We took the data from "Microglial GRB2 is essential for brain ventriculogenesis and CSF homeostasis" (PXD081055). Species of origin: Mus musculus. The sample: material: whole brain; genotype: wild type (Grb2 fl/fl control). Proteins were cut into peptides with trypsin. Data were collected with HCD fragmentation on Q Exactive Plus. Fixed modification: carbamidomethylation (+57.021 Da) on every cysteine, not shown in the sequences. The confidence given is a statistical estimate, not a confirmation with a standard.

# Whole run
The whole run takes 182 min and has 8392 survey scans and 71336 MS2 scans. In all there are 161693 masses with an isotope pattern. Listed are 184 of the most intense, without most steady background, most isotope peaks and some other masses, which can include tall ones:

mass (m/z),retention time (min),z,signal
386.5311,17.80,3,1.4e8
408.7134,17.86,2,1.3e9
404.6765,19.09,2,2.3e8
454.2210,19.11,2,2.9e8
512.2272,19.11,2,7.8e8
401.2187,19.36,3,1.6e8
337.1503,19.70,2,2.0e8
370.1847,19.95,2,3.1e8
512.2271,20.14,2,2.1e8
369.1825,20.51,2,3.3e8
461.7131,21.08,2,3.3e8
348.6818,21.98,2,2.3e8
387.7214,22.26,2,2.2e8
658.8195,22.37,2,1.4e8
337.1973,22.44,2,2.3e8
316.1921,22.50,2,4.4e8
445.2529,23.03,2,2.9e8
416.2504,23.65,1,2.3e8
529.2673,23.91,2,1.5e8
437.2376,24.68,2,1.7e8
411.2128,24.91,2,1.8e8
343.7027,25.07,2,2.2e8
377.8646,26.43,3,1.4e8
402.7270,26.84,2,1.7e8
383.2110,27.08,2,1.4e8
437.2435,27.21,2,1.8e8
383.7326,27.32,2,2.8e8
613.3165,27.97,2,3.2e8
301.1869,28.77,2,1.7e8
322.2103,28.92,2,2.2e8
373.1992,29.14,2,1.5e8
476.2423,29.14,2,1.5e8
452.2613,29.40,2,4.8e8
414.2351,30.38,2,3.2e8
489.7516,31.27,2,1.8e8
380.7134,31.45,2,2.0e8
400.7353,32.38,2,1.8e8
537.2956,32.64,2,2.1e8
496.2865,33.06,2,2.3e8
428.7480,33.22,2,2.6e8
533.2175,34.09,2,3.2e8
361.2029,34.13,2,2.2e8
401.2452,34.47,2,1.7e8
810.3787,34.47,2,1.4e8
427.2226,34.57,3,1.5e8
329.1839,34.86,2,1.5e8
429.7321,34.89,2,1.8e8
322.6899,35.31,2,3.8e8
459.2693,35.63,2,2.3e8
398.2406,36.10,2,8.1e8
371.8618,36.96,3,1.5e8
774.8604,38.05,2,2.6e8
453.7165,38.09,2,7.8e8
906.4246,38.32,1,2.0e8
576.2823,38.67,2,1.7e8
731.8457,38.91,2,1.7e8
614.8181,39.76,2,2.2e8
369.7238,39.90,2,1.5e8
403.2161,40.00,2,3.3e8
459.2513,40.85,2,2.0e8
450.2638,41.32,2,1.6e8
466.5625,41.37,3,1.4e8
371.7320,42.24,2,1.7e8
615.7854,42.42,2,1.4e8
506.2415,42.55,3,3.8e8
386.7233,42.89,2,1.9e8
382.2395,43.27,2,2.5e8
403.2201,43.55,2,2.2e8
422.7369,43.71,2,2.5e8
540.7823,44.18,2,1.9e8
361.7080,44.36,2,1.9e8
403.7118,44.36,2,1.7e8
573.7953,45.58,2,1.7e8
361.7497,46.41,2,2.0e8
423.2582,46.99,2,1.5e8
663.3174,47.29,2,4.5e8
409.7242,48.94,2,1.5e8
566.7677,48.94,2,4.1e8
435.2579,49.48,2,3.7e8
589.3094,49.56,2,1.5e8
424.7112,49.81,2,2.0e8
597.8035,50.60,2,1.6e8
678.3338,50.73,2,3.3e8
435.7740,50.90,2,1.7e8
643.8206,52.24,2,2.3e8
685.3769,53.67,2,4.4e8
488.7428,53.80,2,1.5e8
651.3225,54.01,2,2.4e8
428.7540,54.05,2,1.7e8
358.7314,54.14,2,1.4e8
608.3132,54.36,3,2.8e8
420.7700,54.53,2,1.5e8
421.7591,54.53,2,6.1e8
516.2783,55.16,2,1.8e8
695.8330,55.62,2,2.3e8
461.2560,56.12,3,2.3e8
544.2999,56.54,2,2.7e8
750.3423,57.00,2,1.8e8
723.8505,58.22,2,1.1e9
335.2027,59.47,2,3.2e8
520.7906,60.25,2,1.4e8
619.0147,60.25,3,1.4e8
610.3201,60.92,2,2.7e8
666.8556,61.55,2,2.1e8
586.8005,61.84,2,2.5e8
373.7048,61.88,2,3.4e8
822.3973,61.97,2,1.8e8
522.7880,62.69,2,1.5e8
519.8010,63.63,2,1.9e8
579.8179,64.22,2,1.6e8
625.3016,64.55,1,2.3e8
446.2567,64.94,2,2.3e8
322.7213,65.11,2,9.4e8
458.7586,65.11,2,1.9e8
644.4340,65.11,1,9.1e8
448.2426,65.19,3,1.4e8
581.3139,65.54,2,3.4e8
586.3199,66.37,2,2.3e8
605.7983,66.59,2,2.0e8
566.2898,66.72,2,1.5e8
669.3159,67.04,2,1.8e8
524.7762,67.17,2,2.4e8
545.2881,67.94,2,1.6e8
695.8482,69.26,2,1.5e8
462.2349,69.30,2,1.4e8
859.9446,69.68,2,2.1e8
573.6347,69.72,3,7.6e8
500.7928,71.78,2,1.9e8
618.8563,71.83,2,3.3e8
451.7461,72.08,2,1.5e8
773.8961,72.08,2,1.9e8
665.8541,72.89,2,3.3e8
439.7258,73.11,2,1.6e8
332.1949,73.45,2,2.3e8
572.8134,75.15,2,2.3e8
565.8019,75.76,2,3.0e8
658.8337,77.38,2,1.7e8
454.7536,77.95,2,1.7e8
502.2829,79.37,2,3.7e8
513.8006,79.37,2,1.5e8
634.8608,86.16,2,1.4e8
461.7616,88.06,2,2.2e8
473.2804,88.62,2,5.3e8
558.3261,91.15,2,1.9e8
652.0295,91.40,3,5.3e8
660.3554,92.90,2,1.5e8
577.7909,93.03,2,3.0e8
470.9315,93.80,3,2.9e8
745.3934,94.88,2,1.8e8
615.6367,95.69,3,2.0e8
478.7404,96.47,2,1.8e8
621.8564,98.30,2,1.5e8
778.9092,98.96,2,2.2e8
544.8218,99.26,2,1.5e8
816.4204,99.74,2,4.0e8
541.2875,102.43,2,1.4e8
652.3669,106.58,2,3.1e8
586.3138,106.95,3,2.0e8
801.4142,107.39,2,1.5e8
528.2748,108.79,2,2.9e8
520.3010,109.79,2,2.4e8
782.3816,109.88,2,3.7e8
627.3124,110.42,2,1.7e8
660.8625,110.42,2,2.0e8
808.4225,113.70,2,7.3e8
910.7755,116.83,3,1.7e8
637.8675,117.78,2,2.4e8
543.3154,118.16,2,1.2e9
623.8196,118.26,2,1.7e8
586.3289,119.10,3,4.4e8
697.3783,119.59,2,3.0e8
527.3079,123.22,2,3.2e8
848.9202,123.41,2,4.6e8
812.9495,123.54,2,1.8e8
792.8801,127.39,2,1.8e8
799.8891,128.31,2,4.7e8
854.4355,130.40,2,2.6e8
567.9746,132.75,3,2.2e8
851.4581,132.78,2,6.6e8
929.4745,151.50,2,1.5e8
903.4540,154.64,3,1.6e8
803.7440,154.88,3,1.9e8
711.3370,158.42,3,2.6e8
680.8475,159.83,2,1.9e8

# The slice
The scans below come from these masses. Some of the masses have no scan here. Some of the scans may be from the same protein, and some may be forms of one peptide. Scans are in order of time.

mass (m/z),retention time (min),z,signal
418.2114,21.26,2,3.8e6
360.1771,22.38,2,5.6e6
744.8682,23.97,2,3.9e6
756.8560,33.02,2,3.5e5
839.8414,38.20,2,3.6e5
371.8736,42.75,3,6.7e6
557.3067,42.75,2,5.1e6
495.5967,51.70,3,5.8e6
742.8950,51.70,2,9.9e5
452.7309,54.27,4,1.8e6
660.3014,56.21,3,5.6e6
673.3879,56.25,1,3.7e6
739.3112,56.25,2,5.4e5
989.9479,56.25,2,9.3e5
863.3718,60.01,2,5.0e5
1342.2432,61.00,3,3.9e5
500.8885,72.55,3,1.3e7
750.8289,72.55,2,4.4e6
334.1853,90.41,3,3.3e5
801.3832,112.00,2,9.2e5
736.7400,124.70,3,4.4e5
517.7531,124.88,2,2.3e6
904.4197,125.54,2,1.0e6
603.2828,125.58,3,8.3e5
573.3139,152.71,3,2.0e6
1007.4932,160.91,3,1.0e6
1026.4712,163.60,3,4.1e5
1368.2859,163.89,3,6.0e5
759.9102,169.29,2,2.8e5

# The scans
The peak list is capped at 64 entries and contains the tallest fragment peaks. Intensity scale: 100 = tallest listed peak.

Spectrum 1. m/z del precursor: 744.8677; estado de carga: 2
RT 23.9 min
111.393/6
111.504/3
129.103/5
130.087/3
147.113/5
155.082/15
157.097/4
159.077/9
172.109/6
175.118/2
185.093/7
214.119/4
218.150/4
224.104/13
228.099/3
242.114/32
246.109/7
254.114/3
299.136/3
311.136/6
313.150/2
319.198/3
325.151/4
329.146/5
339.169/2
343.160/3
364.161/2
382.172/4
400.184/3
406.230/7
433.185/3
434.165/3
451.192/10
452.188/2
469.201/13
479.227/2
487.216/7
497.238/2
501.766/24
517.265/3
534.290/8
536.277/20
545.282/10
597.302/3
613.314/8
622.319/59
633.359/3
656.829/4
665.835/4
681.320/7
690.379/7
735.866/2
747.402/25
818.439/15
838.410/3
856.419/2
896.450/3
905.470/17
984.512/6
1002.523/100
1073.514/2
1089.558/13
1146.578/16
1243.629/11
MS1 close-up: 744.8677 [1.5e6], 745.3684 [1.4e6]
Assigned peaks: [(129.103, "y1-H2O"), (130.087, "y1-NH3"), (147.113, "y1"), (155.082, "internal PG"), (157.097, "internal GV"), (159.077, "b2"), (185.093, "internal SP"), (214.119, "internal GGV"), (218.150, "y2"), (224.104, "internal GSP-H2O"), (228.099, "b3-H2O"), (242.114, "internal GSP"), (246.109, "b3"), (299.136, "internal GSPG"), (313.150, "internal PSAG"), (319.198, "y3"), (325.151, "b4-H2O"), (329.146, "internal SPGS"), (339.169, "internal PGSP"), (343.160, "b4"), (382.172, "b5-H2O"), (400.184, "b5"), (406.230, "y4"), (469.201, "b6-H2O"), (487.216, "b6"), (497.238, "internal PGSPSA"), (501.766, "y11++"), (517.265, "y5-NH3"), (534.290, "y5"), (536.277, "y12-H2O++"), (545.282, "y12++"), (613.314, "y14-H2O++"), (622.319, "y14++"), (633.359, "y6"), (656.829, "y15-H2O++"), (665.835, "y15++"), (690.379, "y7"), (735.866, "precursor-H2O++"), (747.402, "y8"), (818.439, "y9"), (905.470, "y10"), (984.512, "y11-H2O"), (1002.523, "y11"), (1089.558, "y12"), (1146.578, "y13"), (1243.629, "y14")]
ID: TGSPGSPSAGGVQSTAK, almost certain
Source protein: Cytoplasmic dynein 1 light intermediate chain 2 (Dync1li2, Q6PDL0)

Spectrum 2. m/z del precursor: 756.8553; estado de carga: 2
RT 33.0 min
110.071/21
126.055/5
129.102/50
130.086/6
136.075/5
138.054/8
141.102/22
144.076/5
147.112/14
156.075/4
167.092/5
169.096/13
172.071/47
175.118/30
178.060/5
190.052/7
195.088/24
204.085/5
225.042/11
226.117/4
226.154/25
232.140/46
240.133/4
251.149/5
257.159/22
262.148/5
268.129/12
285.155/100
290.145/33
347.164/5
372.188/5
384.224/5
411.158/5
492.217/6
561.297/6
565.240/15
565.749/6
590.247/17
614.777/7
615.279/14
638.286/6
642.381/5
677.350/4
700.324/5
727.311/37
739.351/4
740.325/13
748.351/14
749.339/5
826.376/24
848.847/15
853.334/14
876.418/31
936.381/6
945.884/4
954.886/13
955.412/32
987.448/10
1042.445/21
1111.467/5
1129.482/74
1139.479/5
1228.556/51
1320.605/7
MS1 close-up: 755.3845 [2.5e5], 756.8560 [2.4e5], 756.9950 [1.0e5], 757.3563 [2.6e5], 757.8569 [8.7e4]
Assigned peaks: [(110.071, "Imm-H"), (144.076, "a2"), (172.071, "b2"), (175.118, "y1"), (232.140, "y2"), (257.159, "a3"), (268.129, "b3-NH3"), (285.155, "b3"), (347.164, "y3"), (384.224, "b4"), (565.240, "y10++"), (590.247, "y5"), (614.777, "y11++"), (727.311, "y6"), (748.351, "precursor-NH3++"), (826.376, "y7"), (955.412, "y8"), (1042.445, "y9"), (1111.467, "y10-H2O"), (1129.482, "y10"), (1228.556, "y11")]
ID: NGLVSSEVHNEDGR, almost certain
Source protein: Transmembrane protein 106B (Tmem106b, Q80X71)

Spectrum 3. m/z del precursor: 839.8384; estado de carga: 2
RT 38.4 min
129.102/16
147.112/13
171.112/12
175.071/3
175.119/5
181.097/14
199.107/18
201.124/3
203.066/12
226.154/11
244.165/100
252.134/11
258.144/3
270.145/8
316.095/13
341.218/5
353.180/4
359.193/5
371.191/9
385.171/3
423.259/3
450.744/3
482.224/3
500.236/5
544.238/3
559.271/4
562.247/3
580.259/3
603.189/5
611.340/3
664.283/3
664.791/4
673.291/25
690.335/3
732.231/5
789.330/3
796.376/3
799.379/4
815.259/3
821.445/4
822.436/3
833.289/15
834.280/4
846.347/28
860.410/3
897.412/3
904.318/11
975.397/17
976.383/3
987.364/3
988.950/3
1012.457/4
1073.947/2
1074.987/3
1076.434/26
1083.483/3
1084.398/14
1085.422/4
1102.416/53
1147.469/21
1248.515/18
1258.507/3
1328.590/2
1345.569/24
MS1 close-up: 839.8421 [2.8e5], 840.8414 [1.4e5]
Assigned peaks: [(129.102, "y1-H2O"), (147.112, "y1"), (171.112, "internal PT-CO"), (175.071, "a2"), (181.097, "internal PT-H2O"), (199.107, "internal PT"), (203.066, "b2"), (226.154, "y2-H2O"), (244.165, "y2"), (252.134, "internal PTA-H2O"), (270.145, "internal PTA"), (316.095, "b3-H2O"), (359.193, "y3"), (371.191, "internal PTAT"), (500.236, "internal PTATE"), (559.271, "y5"), (664.283, "y13-H2O++"), (673.291, "y13++"), (789.330, "y7"), (846.347, "y8"), (975.397, "y9"), (987.364, "b10-H2O"), (1076.434, "y10"), (1147.469, "y11"), (1248.515, "y12"), (1345.569, "y13")]
ID: DSMPTATEGDDEADPK, almost certain
Source protein: Selenocysteine-specific elongation factor (Eefsec, Q9JHW4)

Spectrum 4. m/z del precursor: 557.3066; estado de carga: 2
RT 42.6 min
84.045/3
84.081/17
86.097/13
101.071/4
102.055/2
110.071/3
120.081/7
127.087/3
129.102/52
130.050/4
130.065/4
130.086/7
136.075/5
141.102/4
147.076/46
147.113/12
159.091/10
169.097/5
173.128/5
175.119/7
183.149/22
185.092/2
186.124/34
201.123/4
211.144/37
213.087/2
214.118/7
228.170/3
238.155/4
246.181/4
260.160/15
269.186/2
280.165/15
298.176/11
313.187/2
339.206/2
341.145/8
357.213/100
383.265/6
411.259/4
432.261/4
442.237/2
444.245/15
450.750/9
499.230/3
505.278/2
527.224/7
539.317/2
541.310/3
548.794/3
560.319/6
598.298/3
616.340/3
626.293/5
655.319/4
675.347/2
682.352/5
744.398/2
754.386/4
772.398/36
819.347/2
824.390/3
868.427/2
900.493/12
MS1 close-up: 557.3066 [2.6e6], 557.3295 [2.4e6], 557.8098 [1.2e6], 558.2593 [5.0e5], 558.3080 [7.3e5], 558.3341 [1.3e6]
Assigned peaks: [(84.045, "Imm-Q-NH3"), (84.081, "Imm-K-NH3"), (101.071, "Imm-Q"), (129.102, "y1-H2O"), (130.086, "y1-NH3"), (147.113, "y1"), (159.091, "Imm-W"), (186.124, "a2"), (214.118, "b2"), (228.170, "y2-H2O"), (246.181, "y2"), (341.145, "internal PDQ"), (432.261, "y3"), (442.237, "y7-NH3++"), (450.750, "y7++"), (527.224, "internal PDQW"), (548.794, "precursor-NH3++"), (560.319, "y4"), (626.293, "internal PDQWV"), (675.347, "y5"), (682.352, "b6"), (754.386, "y6-H2O"), (772.398, "y6"), (868.427, "b7"), (900.493, "y7")]
ID: NVKPDQWVK, almost certain
Source protein: Puromycin-sensitive aminopeptidase (Npepps, Q11011)

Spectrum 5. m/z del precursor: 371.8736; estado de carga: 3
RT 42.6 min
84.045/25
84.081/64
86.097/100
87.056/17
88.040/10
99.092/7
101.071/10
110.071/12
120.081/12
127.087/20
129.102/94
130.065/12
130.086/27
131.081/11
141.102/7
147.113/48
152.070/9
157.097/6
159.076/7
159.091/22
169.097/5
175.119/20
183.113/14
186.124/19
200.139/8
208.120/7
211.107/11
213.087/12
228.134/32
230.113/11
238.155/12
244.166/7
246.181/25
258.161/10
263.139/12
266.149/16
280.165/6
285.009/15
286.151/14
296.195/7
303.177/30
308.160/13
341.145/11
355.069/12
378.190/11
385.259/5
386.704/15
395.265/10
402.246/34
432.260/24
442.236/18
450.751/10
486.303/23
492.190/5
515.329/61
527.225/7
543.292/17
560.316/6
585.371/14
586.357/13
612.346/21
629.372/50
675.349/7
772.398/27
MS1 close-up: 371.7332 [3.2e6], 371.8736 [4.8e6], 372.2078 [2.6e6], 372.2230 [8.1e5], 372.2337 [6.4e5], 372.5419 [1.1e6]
The same neutral mass as scan 4, in a different charge state and at about the same time. Shared peaks include that scan's y1, y2, y3, y4, y5, y6 and y7++.
Assigned peaks: [(84.045, "Imm-Q-NH3"), (84.081, "Imm-K-NH3"), (87.056, "a1"), (88.040, "Imm-D"), (101.071, "Imm-Q"), (129.102, "y1-H2O"), (130.086, "y1-NH3"), (147.113, "y1"), (159.091, "Imm-W"), (186.124, "a2"), (208.120, "y3-NH3++"), (246.181, "y2"), (341.145, "internal PDQ"), (378.190, "y6-NH3++"), (386.704, "y6++"), (432.260, "y3"), (442.236, "y7-NH3++"), (450.751, "y7++"), (527.225, "internal PDQW"), (543.292, "y4-NH3"), (560.316, "y4"), (675.349, "y5"), (772.398, "y6")]
ID: NVKPDQWVK, almost certain
Source protein: Puromycin-sensitive aminopeptidase (Npepps, Q11011)

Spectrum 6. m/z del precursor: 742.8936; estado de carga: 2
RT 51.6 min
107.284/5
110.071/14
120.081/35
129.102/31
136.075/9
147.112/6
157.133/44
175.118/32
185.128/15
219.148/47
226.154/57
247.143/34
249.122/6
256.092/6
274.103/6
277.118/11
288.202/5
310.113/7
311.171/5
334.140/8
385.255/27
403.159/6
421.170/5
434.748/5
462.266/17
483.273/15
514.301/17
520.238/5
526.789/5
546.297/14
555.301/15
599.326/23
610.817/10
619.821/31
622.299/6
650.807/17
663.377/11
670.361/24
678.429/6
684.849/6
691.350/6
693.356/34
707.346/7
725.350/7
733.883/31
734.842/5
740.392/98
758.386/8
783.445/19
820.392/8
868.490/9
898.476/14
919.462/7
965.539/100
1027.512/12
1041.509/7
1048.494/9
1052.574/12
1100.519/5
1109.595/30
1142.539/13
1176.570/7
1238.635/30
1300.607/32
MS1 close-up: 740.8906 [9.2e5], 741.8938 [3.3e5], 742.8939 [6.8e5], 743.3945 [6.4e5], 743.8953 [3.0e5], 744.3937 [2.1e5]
Assigned peaks: [(120.081, "Imm-F"), (175.118, "y1"), (219.148, "a2"), (226.154, "internal PK"), (247.143, "b2"), (249.122, "internal FE-CO"), (256.092, "internal EGS-H2O"), (274.103, "internal EGS"), (277.118, "internal FE"), (288.202, "y2"), (334.140, "internal FEG"), (385.255, "y3"), (421.170, "internal FEGS"), (434.748, "y7++"), (483.273, "y8++"), (514.301, "y4"), (520.238, "b5"), (526.789, "y9++"), (546.297, "y10-H2O++"), (555.301, "y10++"), (610.817, "y11-H2O++"), (619.821, "y11++"), (693.356, "y12++"), (733.883, "precursor-H2O++"), (740.392, "y6"), (868.490, "y7"), (965.539, "y8"), (1052.574, "y9"), (1100.519, "b10"), (1109.595, "y10"), (1238.635, "y11")]
ID: VFEGSPKPEEPLR, almost certain
Source protein: Neutral cholesterol ester hydrolase 1 (Nceh1, Q8BLF1)

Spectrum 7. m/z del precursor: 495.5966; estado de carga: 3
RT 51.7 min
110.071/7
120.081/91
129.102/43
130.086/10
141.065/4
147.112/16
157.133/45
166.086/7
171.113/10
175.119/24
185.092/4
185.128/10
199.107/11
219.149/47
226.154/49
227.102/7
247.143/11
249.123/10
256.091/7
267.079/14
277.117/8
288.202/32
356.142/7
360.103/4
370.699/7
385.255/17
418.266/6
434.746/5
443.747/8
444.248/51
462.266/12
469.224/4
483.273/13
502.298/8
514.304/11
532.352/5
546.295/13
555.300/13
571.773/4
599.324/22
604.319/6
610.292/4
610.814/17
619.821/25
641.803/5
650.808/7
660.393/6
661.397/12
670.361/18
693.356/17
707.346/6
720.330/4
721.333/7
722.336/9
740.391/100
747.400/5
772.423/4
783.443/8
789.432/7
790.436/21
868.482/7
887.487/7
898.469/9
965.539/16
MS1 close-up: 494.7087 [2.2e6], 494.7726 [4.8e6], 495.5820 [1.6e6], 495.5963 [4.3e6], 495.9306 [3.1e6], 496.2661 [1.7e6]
Same neutral mass as scan 6, in a different charge state and at about the same time. Recurring here: that scan's y6, y7, y7++, y8, y8++, y10++, y11++ and y12++.
Assigned peaks: [(120.081, "Imm-F"), (175.119, "y1"), (185.092, "internal SP"), (199.107, "internal PE-CO"), (219.149, "a2"), (226.154, "internal PK"), (227.102, "internal PE"), (247.143, "b2"), (249.123, "internal FE-CO"), (277.117, "internal FE"), (288.202, "y2"), (356.142, "internal PEE"), (370.699, "y6++"), (385.255, "y3"), (434.746, "y7++"), (469.224, "internal EEPL"), (483.273, "y8++"), (546.295, "y10-H2O++"), (555.300, "y10++"), (610.814, "y11-H2O++"), (619.821, "y11++"), (693.356, "y12++"), (740.391, "y6"), (868.482, "y7"), (965.539, "y8")]
ID: VFEGSPKPEEPLR, almost certain
Source protein: Neutral cholesterol ester hydrolase 1 (Nceh1, Q8BLF1)

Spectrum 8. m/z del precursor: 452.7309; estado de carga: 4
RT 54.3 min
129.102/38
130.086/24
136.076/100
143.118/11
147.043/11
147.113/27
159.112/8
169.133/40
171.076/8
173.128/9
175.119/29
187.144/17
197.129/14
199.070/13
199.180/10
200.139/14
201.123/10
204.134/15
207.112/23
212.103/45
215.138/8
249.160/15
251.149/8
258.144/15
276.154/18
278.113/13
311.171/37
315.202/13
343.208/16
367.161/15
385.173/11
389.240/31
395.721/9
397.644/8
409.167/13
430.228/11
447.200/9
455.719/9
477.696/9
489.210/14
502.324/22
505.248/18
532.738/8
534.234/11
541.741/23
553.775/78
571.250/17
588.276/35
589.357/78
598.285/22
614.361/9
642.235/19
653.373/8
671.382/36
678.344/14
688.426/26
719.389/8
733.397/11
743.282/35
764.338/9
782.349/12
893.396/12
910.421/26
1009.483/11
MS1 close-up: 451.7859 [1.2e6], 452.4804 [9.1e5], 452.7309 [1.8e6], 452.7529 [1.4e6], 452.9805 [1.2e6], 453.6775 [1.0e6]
Assigned peaks: none
ID: unidentified

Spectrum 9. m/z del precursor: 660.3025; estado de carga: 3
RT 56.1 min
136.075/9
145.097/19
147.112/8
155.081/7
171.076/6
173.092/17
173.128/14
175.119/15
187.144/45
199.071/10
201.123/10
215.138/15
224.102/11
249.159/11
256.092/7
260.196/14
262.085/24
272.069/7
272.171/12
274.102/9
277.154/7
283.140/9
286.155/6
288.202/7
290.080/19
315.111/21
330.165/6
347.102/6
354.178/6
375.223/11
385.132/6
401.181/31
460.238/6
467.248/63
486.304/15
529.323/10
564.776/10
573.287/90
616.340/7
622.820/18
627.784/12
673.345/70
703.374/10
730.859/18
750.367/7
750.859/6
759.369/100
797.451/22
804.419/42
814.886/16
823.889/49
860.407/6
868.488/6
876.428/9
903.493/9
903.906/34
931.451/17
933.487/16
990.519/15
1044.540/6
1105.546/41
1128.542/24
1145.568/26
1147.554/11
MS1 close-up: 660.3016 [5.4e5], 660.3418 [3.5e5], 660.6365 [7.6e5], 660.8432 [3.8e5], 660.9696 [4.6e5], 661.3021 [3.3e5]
Assigned peaks: [(145.097, "a2"), (155.081, "b2-H2O"), (173.092, "b2"), (173.128, "internal TV-CO"), (175.119, "y1"), (201.123, "internal TV"), (256.092, "internal GDT-H2O"), (262.085, "internal TC"), (272.069, "internal CE-H2O"), (272.171, "y2"), (274.102, "internal GDT"), (290.080, "internal CE"), (315.111, "b3-H2O"), (347.102, "internal CEG"), (467.248, "y7++"), (529.323, "y4"), (564.776, "y9-NH3++"), (573.287, "y9++"), (622.820, "y10++"), (673.345, "y11++"), (730.859, "y12++"), (750.367, "y13-H2O++"), (750.859, "y13-NH3++"), (759.369, "y13++"), (814.886, "y14-H2O++"), (823.889, "y14++"), (903.906, "y15++"), (933.487, "y7"), (1128.542, "y9-NH3"), (1145.568, "y9")]
ID: ATCEGDTVPDFQETRPR, almost certain
Source protein: a variant or close relative of Endophilin-B2 (Sh3glb2, Q8R3V5)

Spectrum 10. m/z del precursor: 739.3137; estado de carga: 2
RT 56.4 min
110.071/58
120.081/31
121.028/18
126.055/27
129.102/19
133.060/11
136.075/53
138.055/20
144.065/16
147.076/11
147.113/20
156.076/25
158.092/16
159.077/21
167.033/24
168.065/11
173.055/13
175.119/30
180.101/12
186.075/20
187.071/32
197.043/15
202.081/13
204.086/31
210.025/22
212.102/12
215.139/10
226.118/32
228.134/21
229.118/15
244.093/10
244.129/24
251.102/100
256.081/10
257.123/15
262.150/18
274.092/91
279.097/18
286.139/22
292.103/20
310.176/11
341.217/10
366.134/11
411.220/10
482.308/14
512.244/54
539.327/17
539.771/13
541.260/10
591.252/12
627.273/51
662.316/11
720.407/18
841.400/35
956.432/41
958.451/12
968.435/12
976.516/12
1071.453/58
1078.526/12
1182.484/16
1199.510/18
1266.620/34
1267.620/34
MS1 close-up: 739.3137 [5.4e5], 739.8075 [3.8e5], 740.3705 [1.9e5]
Assigned peaks: [(136.075, "Imm-Y"), (158.092, "y1-NH3"), (175.119, "y1"), (251.102, "a2"), (262.150, "y2"), (279.097, "b2"), (512.244, "y4"), (591.252, "y10-H2O++"), (627.273, "y5"), (841.400, "y7"), (956.432, "y8"), (1071.453, "y9"), (1182.484, "y10-NH3"), (1199.510, "y10")]
ID: DYQDDTLDSYSR, highly likely
Source protein: YLP motif-containing protein 1 (Ylpm1, D3YWX2)

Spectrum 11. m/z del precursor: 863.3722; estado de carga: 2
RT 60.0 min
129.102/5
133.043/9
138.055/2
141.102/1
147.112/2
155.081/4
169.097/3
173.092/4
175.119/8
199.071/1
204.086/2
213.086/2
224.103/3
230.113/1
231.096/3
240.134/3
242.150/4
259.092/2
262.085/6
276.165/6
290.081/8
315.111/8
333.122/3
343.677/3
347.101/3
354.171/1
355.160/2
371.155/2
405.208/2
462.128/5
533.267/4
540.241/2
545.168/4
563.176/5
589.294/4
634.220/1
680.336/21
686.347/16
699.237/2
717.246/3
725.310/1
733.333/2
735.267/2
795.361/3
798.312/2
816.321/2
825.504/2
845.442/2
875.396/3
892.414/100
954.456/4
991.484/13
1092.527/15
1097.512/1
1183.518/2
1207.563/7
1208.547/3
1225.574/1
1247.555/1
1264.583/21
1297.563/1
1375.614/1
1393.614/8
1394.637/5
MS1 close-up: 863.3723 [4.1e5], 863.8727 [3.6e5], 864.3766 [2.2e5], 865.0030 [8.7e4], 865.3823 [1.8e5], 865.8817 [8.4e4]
Relative to scan 9, the neutral mass is about 253.16 Da lighter. Recurring here: scan 9's b2 and y1. Moved by the same mass: scan 9's y4 to 276.165 (y2 here), y7 to 680.336 (y5 here), y9 to 892.414 (y7 here).
Assigned peaks: [(133.043, "Imm-C(cam)"), (155.081, "b2-H2O"), (173.092, "b2"), (175.119, "y1"), (213.086, "internal PD"), (231.096, "internal ET"), (262.085, "internal TC"), (276.165, "y2"), (290.081, "internal CE"), (315.111, "b3-H2O"), (333.122, "b3"), (347.101, "internal CEG"), (405.208, "y3"), (462.128, "internal CEGD"), (533.267, "y4"), (634.220, "b6"), (680.336, "y5"), (717.246, "b7-H2O"), (735.267, "b7"), (795.361, "y6"), (816.321, "b8-H2O"), (875.396, "y7-NH3"), (892.414, "y7"), (991.484, "y8"), (1092.527, "y9"), (1207.563, "y10"), (1247.555, "y11-NH3"), (1264.583, "y11"), (1375.614, "y12-H2O"), (1393.614, "y12")]
ID: ATCEGDTVPDFQETR, almost certain
Source protein: a variant or close relative of Endophilin-B2 (Sh3glb2, Q8R3V5)

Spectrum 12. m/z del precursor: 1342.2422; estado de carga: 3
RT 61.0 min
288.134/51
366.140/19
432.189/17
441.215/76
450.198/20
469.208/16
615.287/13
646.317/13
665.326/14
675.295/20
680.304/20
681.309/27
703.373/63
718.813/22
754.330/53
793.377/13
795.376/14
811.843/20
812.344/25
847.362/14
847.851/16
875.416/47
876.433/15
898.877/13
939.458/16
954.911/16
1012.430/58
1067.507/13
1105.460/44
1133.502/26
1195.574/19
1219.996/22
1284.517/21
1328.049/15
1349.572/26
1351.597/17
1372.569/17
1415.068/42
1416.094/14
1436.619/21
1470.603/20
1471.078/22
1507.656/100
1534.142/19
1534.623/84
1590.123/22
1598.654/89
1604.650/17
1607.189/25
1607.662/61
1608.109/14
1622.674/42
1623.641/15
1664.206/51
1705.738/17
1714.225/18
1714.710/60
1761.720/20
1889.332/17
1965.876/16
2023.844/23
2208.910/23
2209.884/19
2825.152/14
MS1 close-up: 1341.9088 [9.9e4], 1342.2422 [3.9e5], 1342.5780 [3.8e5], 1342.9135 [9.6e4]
Assigned peaks: [(288.134, "b3-H2O"), (441.215, "a4"), (450.198, "internal TGYQ"), (469.208, "b4"), (675.295, "y12++"), (680.304, "b6-H2O"), (681.309, "b6-H2O isotope"), (703.373, "y6"), (718.813, "y13++"), (754.330, "y14++"), (793.377, "b7-H2O"), (811.843, "y15++"), (812.344, "y15++ isotope"), (847.362, "y16++"), (875.416, "y8"), (939.458, "b8"), (954.911, "y18++"), (1067.507, "b9"), (1133.502, "y10"), (1195.574, "b10"), (1219.996, "y24++"), (1284.517, "y25++"), (1328.049, "y26++"), (1349.572, "y12"), (1415.068, "y28++"), (1436.619, "y13"), (1470.603, "y29-NH3++"), (1507.656, "y14"), (1534.142, "y30-H2O++"), (1534.623, "y30-NH3++"), (1598.654, "y31-NH3++"), (1604.650, "y15-H2O"), (1607.189, "y31++"), (1622.674, "y15"), (1705.738, "y33-NH3++"), (1714.225, "y33++"), (2208.910, "y22")]
ID: FTGYQTIQQQSSSETEGEGGNTADASSEEEGDRVEDGK isolated at M+1, highly likely; or FTGYQTIQQQSSSETEGEGGN[+0.9840]TADASSEEEGDRVEDGK, less likely; or FTGYQTIQQQ[+0.9840]SSSETEGEGGNTADASSEEEGDRVEDGK, less likely
A deamidated peptide is hard to tell from a heavier isotope of the unmodified one.
Source protein: Hepatoma-derived growth factor-related protein 3 (Hdgfl3, Q9JMG7)

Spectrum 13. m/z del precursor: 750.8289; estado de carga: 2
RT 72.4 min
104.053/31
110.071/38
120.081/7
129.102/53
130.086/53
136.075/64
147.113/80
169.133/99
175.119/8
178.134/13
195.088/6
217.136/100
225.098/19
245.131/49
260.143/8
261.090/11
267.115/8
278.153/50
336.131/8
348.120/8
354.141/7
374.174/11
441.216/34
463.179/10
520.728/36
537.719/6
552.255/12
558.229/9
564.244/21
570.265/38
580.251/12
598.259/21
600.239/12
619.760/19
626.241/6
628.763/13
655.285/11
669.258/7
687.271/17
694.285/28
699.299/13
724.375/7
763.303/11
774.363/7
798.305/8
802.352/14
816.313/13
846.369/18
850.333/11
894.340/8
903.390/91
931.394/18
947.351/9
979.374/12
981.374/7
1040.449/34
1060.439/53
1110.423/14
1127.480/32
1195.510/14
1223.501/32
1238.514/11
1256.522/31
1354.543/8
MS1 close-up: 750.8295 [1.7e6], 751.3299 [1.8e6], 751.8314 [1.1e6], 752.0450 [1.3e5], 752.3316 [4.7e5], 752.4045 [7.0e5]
Assigned peaks: [(104.053, "Imm-M"), (110.071, "Imm-H"), (120.081, "Imm-F"), (129.102, "y1-H2O"), (130.086, "y1-NH3"), (136.075, "Imm-Y"), (147.113, "y1"), (195.088, "internal HG"), (217.136, "a2"), (225.098, "internal SH"), (245.131, "b2"), (260.143, "y2-H2O"), (261.090, "internal ME"), (278.153, "y2"), (336.131, "internal ESH-H2O"), (348.120, "internal MES"), (354.141, "internal ESH"), (374.174, "b3"), (441.216, "y3"), (463.179, "internal GFEE"), (520.728, "y8++"), (564.244, "y9++"), (570.265, "a5"), (580.251, "b5-H2O"), (598.259, "b5"), (619.760, "y10-H2O++"), (628.763, "y10++"), (655.285, "b6"), (694.285, "y11++"), (699.299, "y5"), (774.363, "a7"), (802.352, "b7"), (846.369, "y6"), (903.390, "y7"), (931.394, "b8"), (1040.449, "y8"), (1060.439, "b9"), (1127.480, "y9"), (1195.510, "a10"), (1223.501, "b10"), (1238.514, "y10-H2O"), (1256.522, "y10"), (1354.543, "b11")]
ID: LMESHGFEEYMK, almost certain
Source protein: Fatty acid-binding protein 5 (Fabp5, Q05816)

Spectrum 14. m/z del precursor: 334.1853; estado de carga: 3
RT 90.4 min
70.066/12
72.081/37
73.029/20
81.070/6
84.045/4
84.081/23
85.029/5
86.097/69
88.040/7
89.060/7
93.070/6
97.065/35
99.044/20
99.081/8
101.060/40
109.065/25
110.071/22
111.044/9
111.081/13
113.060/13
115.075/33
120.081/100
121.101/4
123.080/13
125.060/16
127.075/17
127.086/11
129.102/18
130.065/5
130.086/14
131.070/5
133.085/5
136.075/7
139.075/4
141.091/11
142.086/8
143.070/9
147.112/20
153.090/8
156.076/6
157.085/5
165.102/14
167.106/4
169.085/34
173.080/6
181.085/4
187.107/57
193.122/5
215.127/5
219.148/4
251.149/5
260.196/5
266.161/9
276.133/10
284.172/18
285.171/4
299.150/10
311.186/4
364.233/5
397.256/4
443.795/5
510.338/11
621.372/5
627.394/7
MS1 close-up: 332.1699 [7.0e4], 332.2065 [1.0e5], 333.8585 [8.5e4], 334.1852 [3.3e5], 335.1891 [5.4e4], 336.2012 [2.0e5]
Assigned peaks: [(84.045, "Imm-Q-NH3"), (84.081, "Imm-K-NH3"), (86.097, "Imm-L/I"), (110.071, "Imm-H"), (129.102, "y1-H2O"), (130.086, "y1-NH3"), (147.112, "y1"), (266.161, "y2-H2O"), (284.172, "y2"), (311.186, "y5-NH3++"), (397.256, "y3"), (510.338, "y4"), (621.372, "y5-NH3")]
ID: SSTSQLIHK, almost certain
Source protein: Uncharacterized protein (Mtmr9, Q3TQ55)

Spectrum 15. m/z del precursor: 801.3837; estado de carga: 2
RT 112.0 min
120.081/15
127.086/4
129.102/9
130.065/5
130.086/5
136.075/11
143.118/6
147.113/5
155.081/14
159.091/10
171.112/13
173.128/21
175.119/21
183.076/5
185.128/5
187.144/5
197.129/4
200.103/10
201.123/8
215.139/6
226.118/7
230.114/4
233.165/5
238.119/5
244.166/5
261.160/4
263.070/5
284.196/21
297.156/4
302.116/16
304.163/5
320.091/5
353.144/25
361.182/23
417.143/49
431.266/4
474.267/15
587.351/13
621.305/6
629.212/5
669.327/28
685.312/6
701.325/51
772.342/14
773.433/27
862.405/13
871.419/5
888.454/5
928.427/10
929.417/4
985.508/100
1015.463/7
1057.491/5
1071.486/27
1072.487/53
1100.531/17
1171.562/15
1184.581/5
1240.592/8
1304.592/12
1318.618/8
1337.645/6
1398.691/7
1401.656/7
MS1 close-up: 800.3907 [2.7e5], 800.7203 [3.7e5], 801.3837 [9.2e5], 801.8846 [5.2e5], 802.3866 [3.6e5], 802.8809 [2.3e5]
Assigned peaks: [(127.086, "internal PG-CO"), (143.118, "internal IG-CO"), (155.081, "internal PG"), (159.091, "Imm-W"), (171.112, "internal IG"), (173.128, "a2"), (175.119, "y1"), (201.123, "b2"), (263.070, "internal M[+15.9949]D"), (284.196, "internal LIG"), (302.116, "internal PGM[+15.9949]"), (304.163, "y2"), (320.091, "internal GM[+15.9949]D"), (361.182, "y3"), (417.143, "internal PGM[+15.9949]D"), (474.267, "y4"), (587.351, "y5"), (669.327, "y12-CH4SO++"), (701.325, "y12++"), (773.433, "y6"), (871.419, "y7-NH3"), (888.454, "y7"), (985.508, "y8"), (1100.531, "y9"), (1240.592, "y11-CH4SO"), (1304.592, "y11"), (1337.645, "y12-CH4SO"), (1401.656, "y12")]
ID: SLPGM[+15.9949]DPDWLIGER, almost certain
Source protein: Endophilin-B2 (Sh3glb2, Q8R3V5)

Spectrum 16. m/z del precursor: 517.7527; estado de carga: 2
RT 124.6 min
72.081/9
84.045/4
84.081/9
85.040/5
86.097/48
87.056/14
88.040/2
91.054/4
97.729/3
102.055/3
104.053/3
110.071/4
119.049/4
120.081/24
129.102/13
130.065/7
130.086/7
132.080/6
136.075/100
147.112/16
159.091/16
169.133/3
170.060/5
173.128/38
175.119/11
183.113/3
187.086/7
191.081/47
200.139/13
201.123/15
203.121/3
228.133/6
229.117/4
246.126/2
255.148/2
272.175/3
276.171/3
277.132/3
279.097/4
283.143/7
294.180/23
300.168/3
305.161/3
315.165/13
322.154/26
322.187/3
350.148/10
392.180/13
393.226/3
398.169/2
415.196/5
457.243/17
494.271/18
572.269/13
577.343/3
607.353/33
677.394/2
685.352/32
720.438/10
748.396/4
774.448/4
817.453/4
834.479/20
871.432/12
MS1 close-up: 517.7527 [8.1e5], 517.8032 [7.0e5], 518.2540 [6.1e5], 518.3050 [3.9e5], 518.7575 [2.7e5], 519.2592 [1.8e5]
Assigned peaks: [(84.081, "Imm-K-NH3"), (86.097, "Imm-L/I"), (88.040, "Imm-D"), (120.081, "Imm-F"), (129.102, "y1-H2O"), (130.086, "y1-NH3"), (136.075, "Imm-Y"), (147.112, "y1"), (159.091, "Imm-W"), (229.117, "internal LD"), (272.175, "internal WL-CO"), (276.171, "y2-H2O"), (279.097, "internal DY"), (294.180, "y2"), (300.168, "internal WL"), (322.154, "a2"), (350.148, "b2"), (392.180, "internal LDY"), (415.196, "internal WLD"), (457.243, "y3"), (572.269, "y4"), (685.352, "y5"), (871.432, "y6")]
ID: YWLDYFK, almost certain
Source protein: Neutral cholesterol ester hydrolase 1 (Nceh1, Q8BLF1)
Probable second peptide in the scan: SLNILTAFR (2+, m/z 517.80): y1 175.119, b2 201.123, b3 315.165, y2 322.187, y3 393.226, y4 494.271, y5 607.353, y6 720.438, y7 834.479

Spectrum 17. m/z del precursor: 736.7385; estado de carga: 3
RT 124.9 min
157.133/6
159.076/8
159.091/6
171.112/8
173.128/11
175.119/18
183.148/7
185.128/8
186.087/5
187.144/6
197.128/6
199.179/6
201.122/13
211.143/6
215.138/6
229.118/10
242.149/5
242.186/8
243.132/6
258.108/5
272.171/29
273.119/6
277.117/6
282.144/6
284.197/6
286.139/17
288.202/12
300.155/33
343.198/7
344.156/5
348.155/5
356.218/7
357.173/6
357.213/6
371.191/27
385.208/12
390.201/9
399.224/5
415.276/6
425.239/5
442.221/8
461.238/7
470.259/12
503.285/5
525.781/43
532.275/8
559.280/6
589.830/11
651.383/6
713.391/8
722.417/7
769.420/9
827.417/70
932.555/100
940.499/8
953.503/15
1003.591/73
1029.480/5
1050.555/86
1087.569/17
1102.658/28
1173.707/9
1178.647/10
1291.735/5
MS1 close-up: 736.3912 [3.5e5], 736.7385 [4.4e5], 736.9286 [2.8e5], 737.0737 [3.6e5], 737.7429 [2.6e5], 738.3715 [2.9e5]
Assigned peaks: [(159.076, "b2"), (175.119, "y1"), (272.171, "y2"), (273.119, "internal SGQ"), (282.144, "internal PPS"), (344.156, "b4"), (348.155, "internal AFE"), (356.218, "internal ELI"), (385.208, "internal SPIS"), (390.201, "internal FEL"), (461.238, "internal AFEL"), (503.285, "internal FELI"), (525.781, "y10++"), (559.280, "y5"), (589.830, "y11++"), (769.420, "y7"), (953.503, "y9"), (1050.555, "y10"), (1178.647, "y11"), (1291.735, "y12")]
ID: ASGQAFELILKPPSPISEAPR, almost certain
Source protein: Stathmin-2 (Stmn2, P55821)

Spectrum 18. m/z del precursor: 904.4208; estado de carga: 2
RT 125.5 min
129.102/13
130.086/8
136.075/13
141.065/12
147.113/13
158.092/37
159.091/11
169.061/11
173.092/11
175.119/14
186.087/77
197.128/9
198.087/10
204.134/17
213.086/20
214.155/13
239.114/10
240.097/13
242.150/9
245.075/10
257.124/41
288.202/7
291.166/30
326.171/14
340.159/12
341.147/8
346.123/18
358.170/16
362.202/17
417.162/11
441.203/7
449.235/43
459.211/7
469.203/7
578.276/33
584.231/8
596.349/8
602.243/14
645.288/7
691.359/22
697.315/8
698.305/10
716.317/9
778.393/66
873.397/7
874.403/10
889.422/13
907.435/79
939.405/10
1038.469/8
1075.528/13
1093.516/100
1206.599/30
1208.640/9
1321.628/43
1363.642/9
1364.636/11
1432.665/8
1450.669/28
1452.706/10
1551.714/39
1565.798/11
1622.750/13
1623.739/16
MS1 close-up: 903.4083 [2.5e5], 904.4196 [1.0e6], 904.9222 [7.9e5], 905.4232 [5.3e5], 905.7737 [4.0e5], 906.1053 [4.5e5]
Assigned peaks: [(129.102, "y1-H2O"), (130.086, "y1-NH3"), (147.113, "y1"), (158.092, "a2"), (159.091, "Imm-W"), (169.061, "b2-NH3"), (173.092, "internal AT"), (186.087, "b2"), (204.134, "y2"), (239.114, "b3-H2O"), (240.097, "b3-NH3"), (245.075, "internal ED"), (257.124, "b3"), (291.166, "y3"), (340.159, "b4-H2O"), (341.147, "b4-NH3"), (346.123, "internal TED"), (358.170, "b4"), (362.202, "y4"), (417.162, "internal ATED"), (449.235, "y5"), (459.211, "internal TEDL"), (469.203, "b5-H2O"), (578.276, "y6"), (584.231, "b6-H2O"), (602.243, "b6"), (691.359, "y7"), (697.315, "b7-H2O"), (698.305, "b7-NH3"), (778.393, "y8"), (889.422, "y9-H2O"), (907.435, "y9"), (1093.516, "y10"), (1206.599, "y11"), (1321.628, "y12"), (1432.665, "y13-H2O"), (1450.669, "y13"), (1551.714, "y14"), (1622.750, "y15"), (1623.739, "y15 isotope")]
ID: NAATEDLWESLESASGK, almost certain
Source protein: Puromycin-sensitive aminopeptidase (Npepps, Q11011)

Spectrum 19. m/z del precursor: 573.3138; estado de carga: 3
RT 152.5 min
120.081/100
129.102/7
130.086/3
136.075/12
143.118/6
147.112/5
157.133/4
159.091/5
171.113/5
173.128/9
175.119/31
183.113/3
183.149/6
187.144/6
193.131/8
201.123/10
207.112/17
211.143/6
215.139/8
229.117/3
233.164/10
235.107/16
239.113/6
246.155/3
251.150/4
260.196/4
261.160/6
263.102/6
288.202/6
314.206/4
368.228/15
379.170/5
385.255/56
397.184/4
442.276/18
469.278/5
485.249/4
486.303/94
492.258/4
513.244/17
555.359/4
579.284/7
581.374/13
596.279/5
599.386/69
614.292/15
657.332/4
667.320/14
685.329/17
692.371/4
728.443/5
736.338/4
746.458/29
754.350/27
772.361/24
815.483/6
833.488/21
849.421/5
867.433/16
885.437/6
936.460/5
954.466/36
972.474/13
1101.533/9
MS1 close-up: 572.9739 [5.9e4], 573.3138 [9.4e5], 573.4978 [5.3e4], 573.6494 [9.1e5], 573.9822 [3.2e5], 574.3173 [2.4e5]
Assigned peaks: [(120.081, "Imm-F"), (173.128, "internal SL-CO"), (175.119, "y1"), (183.113, "internal SL-H2O"), (183.149, "internal PL-CO"), (187.144, "internal LT-CO"), (193.131, "y3++"), (201.123, "internal SL"), (211.143, "internal PL"), (215.139, "internal LT"), (233.164, "internal FI-CO"), (235.107, "a2"), (239.113, "internal HT"), (251.150, "internal IH"), (261.160, "internal FI"), (263.102, "b2"), (288.202, "y2"), (368.228, "y3-NH3"), (385.255, "y3"), (397.184, "internal HTAS"), (469.278, "y4-NH3"), (485.249, "a4"), (486.303, "y4"), (513.244, "b4"), (581.374, "y5-H2O"), (596.279, "b5-H2O"), (599.386, "y5"), (614.292, "b5"), (657.332, "a6"), (667.320, "b6-H2O"), (685.329, "b6"), (728.443, "y6-H2O"), (746.458, "y6"), (754.350, "b7-H2O"), (772.361, "b7"), (815.483, "y7-H2O"), (833.488, "y7"), (867.433, "b8-H2O"), (885.437, "b8"), (954.466, "b9-H2O"), (972.474, "b9"), (1101.533, "b10-H2O")]
ID: DFIHTASLSFLTPLR, almost certain
Source protein: Endophilin-B2 (Sh3glb2, Q8R3V5)

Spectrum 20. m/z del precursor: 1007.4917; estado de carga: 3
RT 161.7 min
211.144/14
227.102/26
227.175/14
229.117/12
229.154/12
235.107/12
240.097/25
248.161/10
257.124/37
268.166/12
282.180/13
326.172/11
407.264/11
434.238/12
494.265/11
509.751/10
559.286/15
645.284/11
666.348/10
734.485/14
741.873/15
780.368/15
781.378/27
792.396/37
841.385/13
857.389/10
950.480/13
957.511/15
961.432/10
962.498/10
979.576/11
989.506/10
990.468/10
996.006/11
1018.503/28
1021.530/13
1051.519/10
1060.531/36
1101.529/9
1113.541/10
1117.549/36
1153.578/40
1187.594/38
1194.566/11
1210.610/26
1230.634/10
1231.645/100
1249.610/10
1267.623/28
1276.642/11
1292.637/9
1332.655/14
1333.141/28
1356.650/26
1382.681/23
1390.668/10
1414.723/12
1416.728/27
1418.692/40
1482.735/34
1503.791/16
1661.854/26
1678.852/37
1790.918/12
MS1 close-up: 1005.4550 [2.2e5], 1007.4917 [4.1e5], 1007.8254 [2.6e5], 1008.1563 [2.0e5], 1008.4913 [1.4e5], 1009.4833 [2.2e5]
Relative to scan 18, the neutral mass is about 1212.63 Da heavier. Recurring here: that scan's b3. Moved by the same mass: that scan's y3 to 1503.791 (y14 here), y5 to 1661.854 (y16 here), y6 to 1790.918 (y17 here).
Assigned peaks: [(240.097, "b3-NH3"), (248.161, "y2"), (257.124, "b3"), (282.180, "internal PIA"), (434.238, "y3"), (559.286, "y10-NH3++"), (780.368, "y6"), (950.480, "y8"), (996.006, "y19++"), (1021.530, "y9"), (1051.519, "y20-H2O++"), (1060.531, "y20++"), (1117.549, "y10-NH3"), (1153.578, "y21++"), (1231.645, "y11"), (1267.623, "y23++"), (1382.681, "y25++"), (1503.791, "y14"), (1661.854, "y16"), (1790.918, "y17")]
ID: NAATEDLWESLESASGKPIAAVMNTWTK, almost certain
Source protein: Puromycin-sensitive aminopeptidase (Npepps, Q11011)

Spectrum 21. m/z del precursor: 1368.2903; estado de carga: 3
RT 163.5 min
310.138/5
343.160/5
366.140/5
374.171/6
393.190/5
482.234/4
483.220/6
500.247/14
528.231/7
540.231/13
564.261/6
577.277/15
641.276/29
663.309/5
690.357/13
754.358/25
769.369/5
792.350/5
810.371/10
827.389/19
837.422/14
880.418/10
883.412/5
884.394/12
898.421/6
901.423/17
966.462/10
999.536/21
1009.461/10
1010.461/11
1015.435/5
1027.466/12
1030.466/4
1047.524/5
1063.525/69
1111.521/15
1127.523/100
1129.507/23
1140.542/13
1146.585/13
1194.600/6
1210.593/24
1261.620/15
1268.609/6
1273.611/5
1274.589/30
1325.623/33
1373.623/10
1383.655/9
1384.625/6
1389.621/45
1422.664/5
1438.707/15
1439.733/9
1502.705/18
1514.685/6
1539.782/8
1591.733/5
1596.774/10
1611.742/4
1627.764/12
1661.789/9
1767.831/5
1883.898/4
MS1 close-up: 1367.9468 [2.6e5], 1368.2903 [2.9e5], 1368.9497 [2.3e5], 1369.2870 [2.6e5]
Assigned peaks: [(343.160, "internal VNE"), (374.171, "internal FPE"), (393.190, "y3"), (482.234, "b5-H2O"), (483.220, "b5-NH3"), (500.247, "b5"), (528.231, "internal PTEAE"), (540.231, "y4"), (564.261, "y9++"), (577.277, "y5-CH4SO"), (641.276, "y5"), (690.357, "y6-CH4SO"), (754.358, "y6"), (810.371, "b8-NH3"), (827.389, "b8"), (837.422, "y7-CH4SO"), (880.418, "b9-H2O"), (883.412, "y7-H2O"), (884.394, "y7-NH3"), (898.421, "b9"), (901.423, "y7"), (1009.461, "b10-H2O"), (1010.461, "b10-H2O isotope"), (1027.466, "b10"), (1030.466, "y8"), (1063.525, "y9-CH4SO"), (1127.523, "y9"), (1140.542, "b11"), (1210.593, "y10-CH4SO"), (1268.609, "b12"), (1274.589, "y10"), (1325.623, "b13"), (1389.621, "y11")]
ID: SLGQNPTEAELQGM[+15.9949]VNEIDKDGNGTVDFPEFLTM[+15.9949]MSR, more likely than not; or SLGQNPTEAELQGM[+15.9949]VNEIDKDGNGTVDFPEFLTMM[+15.9949]SR, less likely
Same sequence; the site is what is uncertain.
Source protein: Calmodulin-like protein 3 (Calml3, Q9D6P8)

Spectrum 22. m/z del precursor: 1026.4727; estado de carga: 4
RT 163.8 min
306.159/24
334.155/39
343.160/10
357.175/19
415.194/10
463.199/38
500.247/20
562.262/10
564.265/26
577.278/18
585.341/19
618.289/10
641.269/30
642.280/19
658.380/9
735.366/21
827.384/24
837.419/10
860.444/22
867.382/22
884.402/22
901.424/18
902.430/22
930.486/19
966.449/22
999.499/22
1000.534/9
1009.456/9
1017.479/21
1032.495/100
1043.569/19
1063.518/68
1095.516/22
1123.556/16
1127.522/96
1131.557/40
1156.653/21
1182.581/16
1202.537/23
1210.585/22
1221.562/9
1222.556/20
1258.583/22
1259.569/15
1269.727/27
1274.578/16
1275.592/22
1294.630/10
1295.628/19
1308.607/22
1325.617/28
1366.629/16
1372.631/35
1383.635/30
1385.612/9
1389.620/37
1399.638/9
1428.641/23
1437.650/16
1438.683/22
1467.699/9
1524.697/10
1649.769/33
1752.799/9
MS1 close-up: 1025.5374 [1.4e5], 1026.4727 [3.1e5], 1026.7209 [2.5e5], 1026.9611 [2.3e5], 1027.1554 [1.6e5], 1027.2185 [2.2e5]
Assigned peaks: [(343.160, "internal VNE"), (357.175, "internal NEI"), (415.194, "internal KDGN"), (500.247, "b5"), (564.265, "y9++"), (577.278, "y5-CH4SO"), (641.269, "y5"), (827.384, "b8"), (884.402, "y7-NH3"), (901.424, "y7"), (1009.456, "b10-H2O"), (1063.518, "y9-CH4SO"), (1127.522, "y9"), (1210.585, "y10-CH4SO"), (1274.578, "y10"), (1275.592, "y10 isotope"), (1308.607, "b13-NH3"), (1325.617, "b13"), (1389.620, "y11")]
ID: SLGQNPTEAELQGM[+15.9949]VNEIDKDGNGTVDFPEFLTM[+15.9949]MSR, less likely; or SLGQNPTEAELQGM[+15.9949]VNEIDKDGNGTVDFPEFLTMM[+15.9949]SR, less likely
Same sequence; the site is what is uncertain.
Source protein: Calmodulin-like protein 3 (Calml3, Q9D6P8), if the peptide is right
Probable second peptide in the scan: FWEVISDEHGIDPSGNYVGDSDLQLER (3+, m/z 1026.47): b2 334.155, b3 463.199, b4 562.262, y7 860.444, y9 1032.495, y10 1131.557, y11 1294.630, b12 1428.641, y15 1649.769

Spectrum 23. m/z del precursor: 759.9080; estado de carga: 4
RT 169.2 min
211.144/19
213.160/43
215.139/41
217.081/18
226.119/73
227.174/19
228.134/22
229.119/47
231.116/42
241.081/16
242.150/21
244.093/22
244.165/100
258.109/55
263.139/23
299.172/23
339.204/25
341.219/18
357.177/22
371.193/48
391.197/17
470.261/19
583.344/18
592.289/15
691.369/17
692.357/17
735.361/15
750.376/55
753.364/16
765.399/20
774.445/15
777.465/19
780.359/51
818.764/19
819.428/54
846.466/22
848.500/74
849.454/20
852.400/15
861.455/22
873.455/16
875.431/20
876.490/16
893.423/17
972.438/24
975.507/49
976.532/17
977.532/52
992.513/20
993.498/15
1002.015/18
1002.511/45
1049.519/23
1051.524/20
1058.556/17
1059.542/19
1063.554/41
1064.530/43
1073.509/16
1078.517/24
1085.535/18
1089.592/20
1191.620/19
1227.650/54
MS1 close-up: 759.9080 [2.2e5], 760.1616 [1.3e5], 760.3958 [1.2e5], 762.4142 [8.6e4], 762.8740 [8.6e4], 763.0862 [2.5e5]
Assigned peaks: [(213.160, "b2"), (244.165, "y2"), (341.219, "b3"), (470.261, "b4"), (583.344, "b5"), (873.455, "y16++"), (993.498, "y19-NH3++"), (1002.015, "y19++"), (1058.556, "y20++"), (1064.530, "y9"), (1227.650, "y23++")]
ID: IVQEIPQLLDAAASPLIAEQEVLEALPK with a calcium ion in place of two protons (+37.947 Da); the site is not settled, about even
Source protein: Neutral cholesterol ester hydrolase 1 (Nceh1, Q8BLF1), if the peptide is right

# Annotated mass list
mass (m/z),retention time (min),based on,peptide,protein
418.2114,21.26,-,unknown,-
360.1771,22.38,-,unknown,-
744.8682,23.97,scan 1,TGSPGSPSAGGVQSTAK,Dync1li2
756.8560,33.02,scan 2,NGLVSSEVHNEDGR,Tmem106b
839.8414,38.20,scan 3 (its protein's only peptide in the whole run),DSMPTATEGDDEADPK,Eefsec (rests on one peptide)
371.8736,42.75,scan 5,NVKPDQWVK,Npepps
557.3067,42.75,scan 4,NVKPDQWVK,Npepps
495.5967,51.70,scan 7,VFEGSPKPEEPLR,Nceh1
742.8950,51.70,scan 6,VFEGSPKPEEPLR,Nceh1
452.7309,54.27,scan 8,unknown,-
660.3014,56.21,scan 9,ATCEGDTVPDFQETRPR,a variant or close relative of Sh3glb2
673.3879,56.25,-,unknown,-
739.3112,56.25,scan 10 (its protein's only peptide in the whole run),DYQDDTLDSYSR,Ylpm1 (rests on one peptide)
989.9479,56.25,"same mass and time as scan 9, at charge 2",ATCEGDTVPDFQETRPR,a variant or close relative of Sh3glb2
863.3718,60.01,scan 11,ATCEGDTVPDFQETR,a variant or close relative of Sh3glb2
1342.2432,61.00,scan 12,FTGYQTIQQQSSSETEGEGGNTADASSEEEGDRVEDGK isolated at M+1,Hdgfl3
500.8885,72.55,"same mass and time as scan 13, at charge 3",LMESHGFEEYMK,Fabp5
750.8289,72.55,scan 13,LMESHGFEEYMK,Fabp5
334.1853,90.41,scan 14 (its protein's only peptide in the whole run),SSTSQLIHK,Mtmr9 (rests on one peptide)
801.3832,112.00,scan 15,SLPGM[+15.9949]DPDWLIGER,Sh3glb2
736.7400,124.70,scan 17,ASGQAFELILKPPSPISEAPR,Stmn2
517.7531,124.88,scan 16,YWLDYFK,Nceh1
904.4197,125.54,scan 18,NAATEDLWESLESASGK,Npepps
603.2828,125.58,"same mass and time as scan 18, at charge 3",NAATEDLWESLESASGK,Npepps
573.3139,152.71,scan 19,DFIHTASLSFLTPLR,Sh3glb2
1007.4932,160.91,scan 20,NAATEDLWESLESASGKPIAAVMNTWTK,Npepps
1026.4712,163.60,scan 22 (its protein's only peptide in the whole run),SLGQNPTEAELQGM[+15.9949]VNEIDKDGNGTVDFPEFLTM[+15.9949]MSR (only a guess),"Calml3, if the peptide is right (rests on one peptide)"
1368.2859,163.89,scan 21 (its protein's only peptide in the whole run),SLGQNPTEAELQGM[+15.9949]VNEIDKDGNGTVDFPEFLTM[+15.9949]MSR (site uncertain),Calml3 (rests on one peptide)
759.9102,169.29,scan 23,"IVQEIPQLLDAAASPLIAEQEVLEALPK and a calcium ion in place of two protons (+37.947 Da), position not fixed by the fragments (only a guess)","Nceh1, if the peptide is right"

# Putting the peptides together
- Scans 4, 5, 18 and 20: 3 peptides of Puromycin-sensitive aminopeptidase (Npepps, Q11011). These scans cover residues 473-500 and 573-581 of its 920 residues.
- Scans 6, 7 and 16: 2 peptides of Neutral cholesterol ester hydrolase 1 (Nceh1, Q8BLF1). These scans cover residues 94-106 and 251-257 of its 408 residues. Scan 23 may belong here too.
- Scans 9, 11, 15 and 19: 4 peptides of Endophilin-B2 (Sh3glb2, Q8R3V5) or of its close relatives.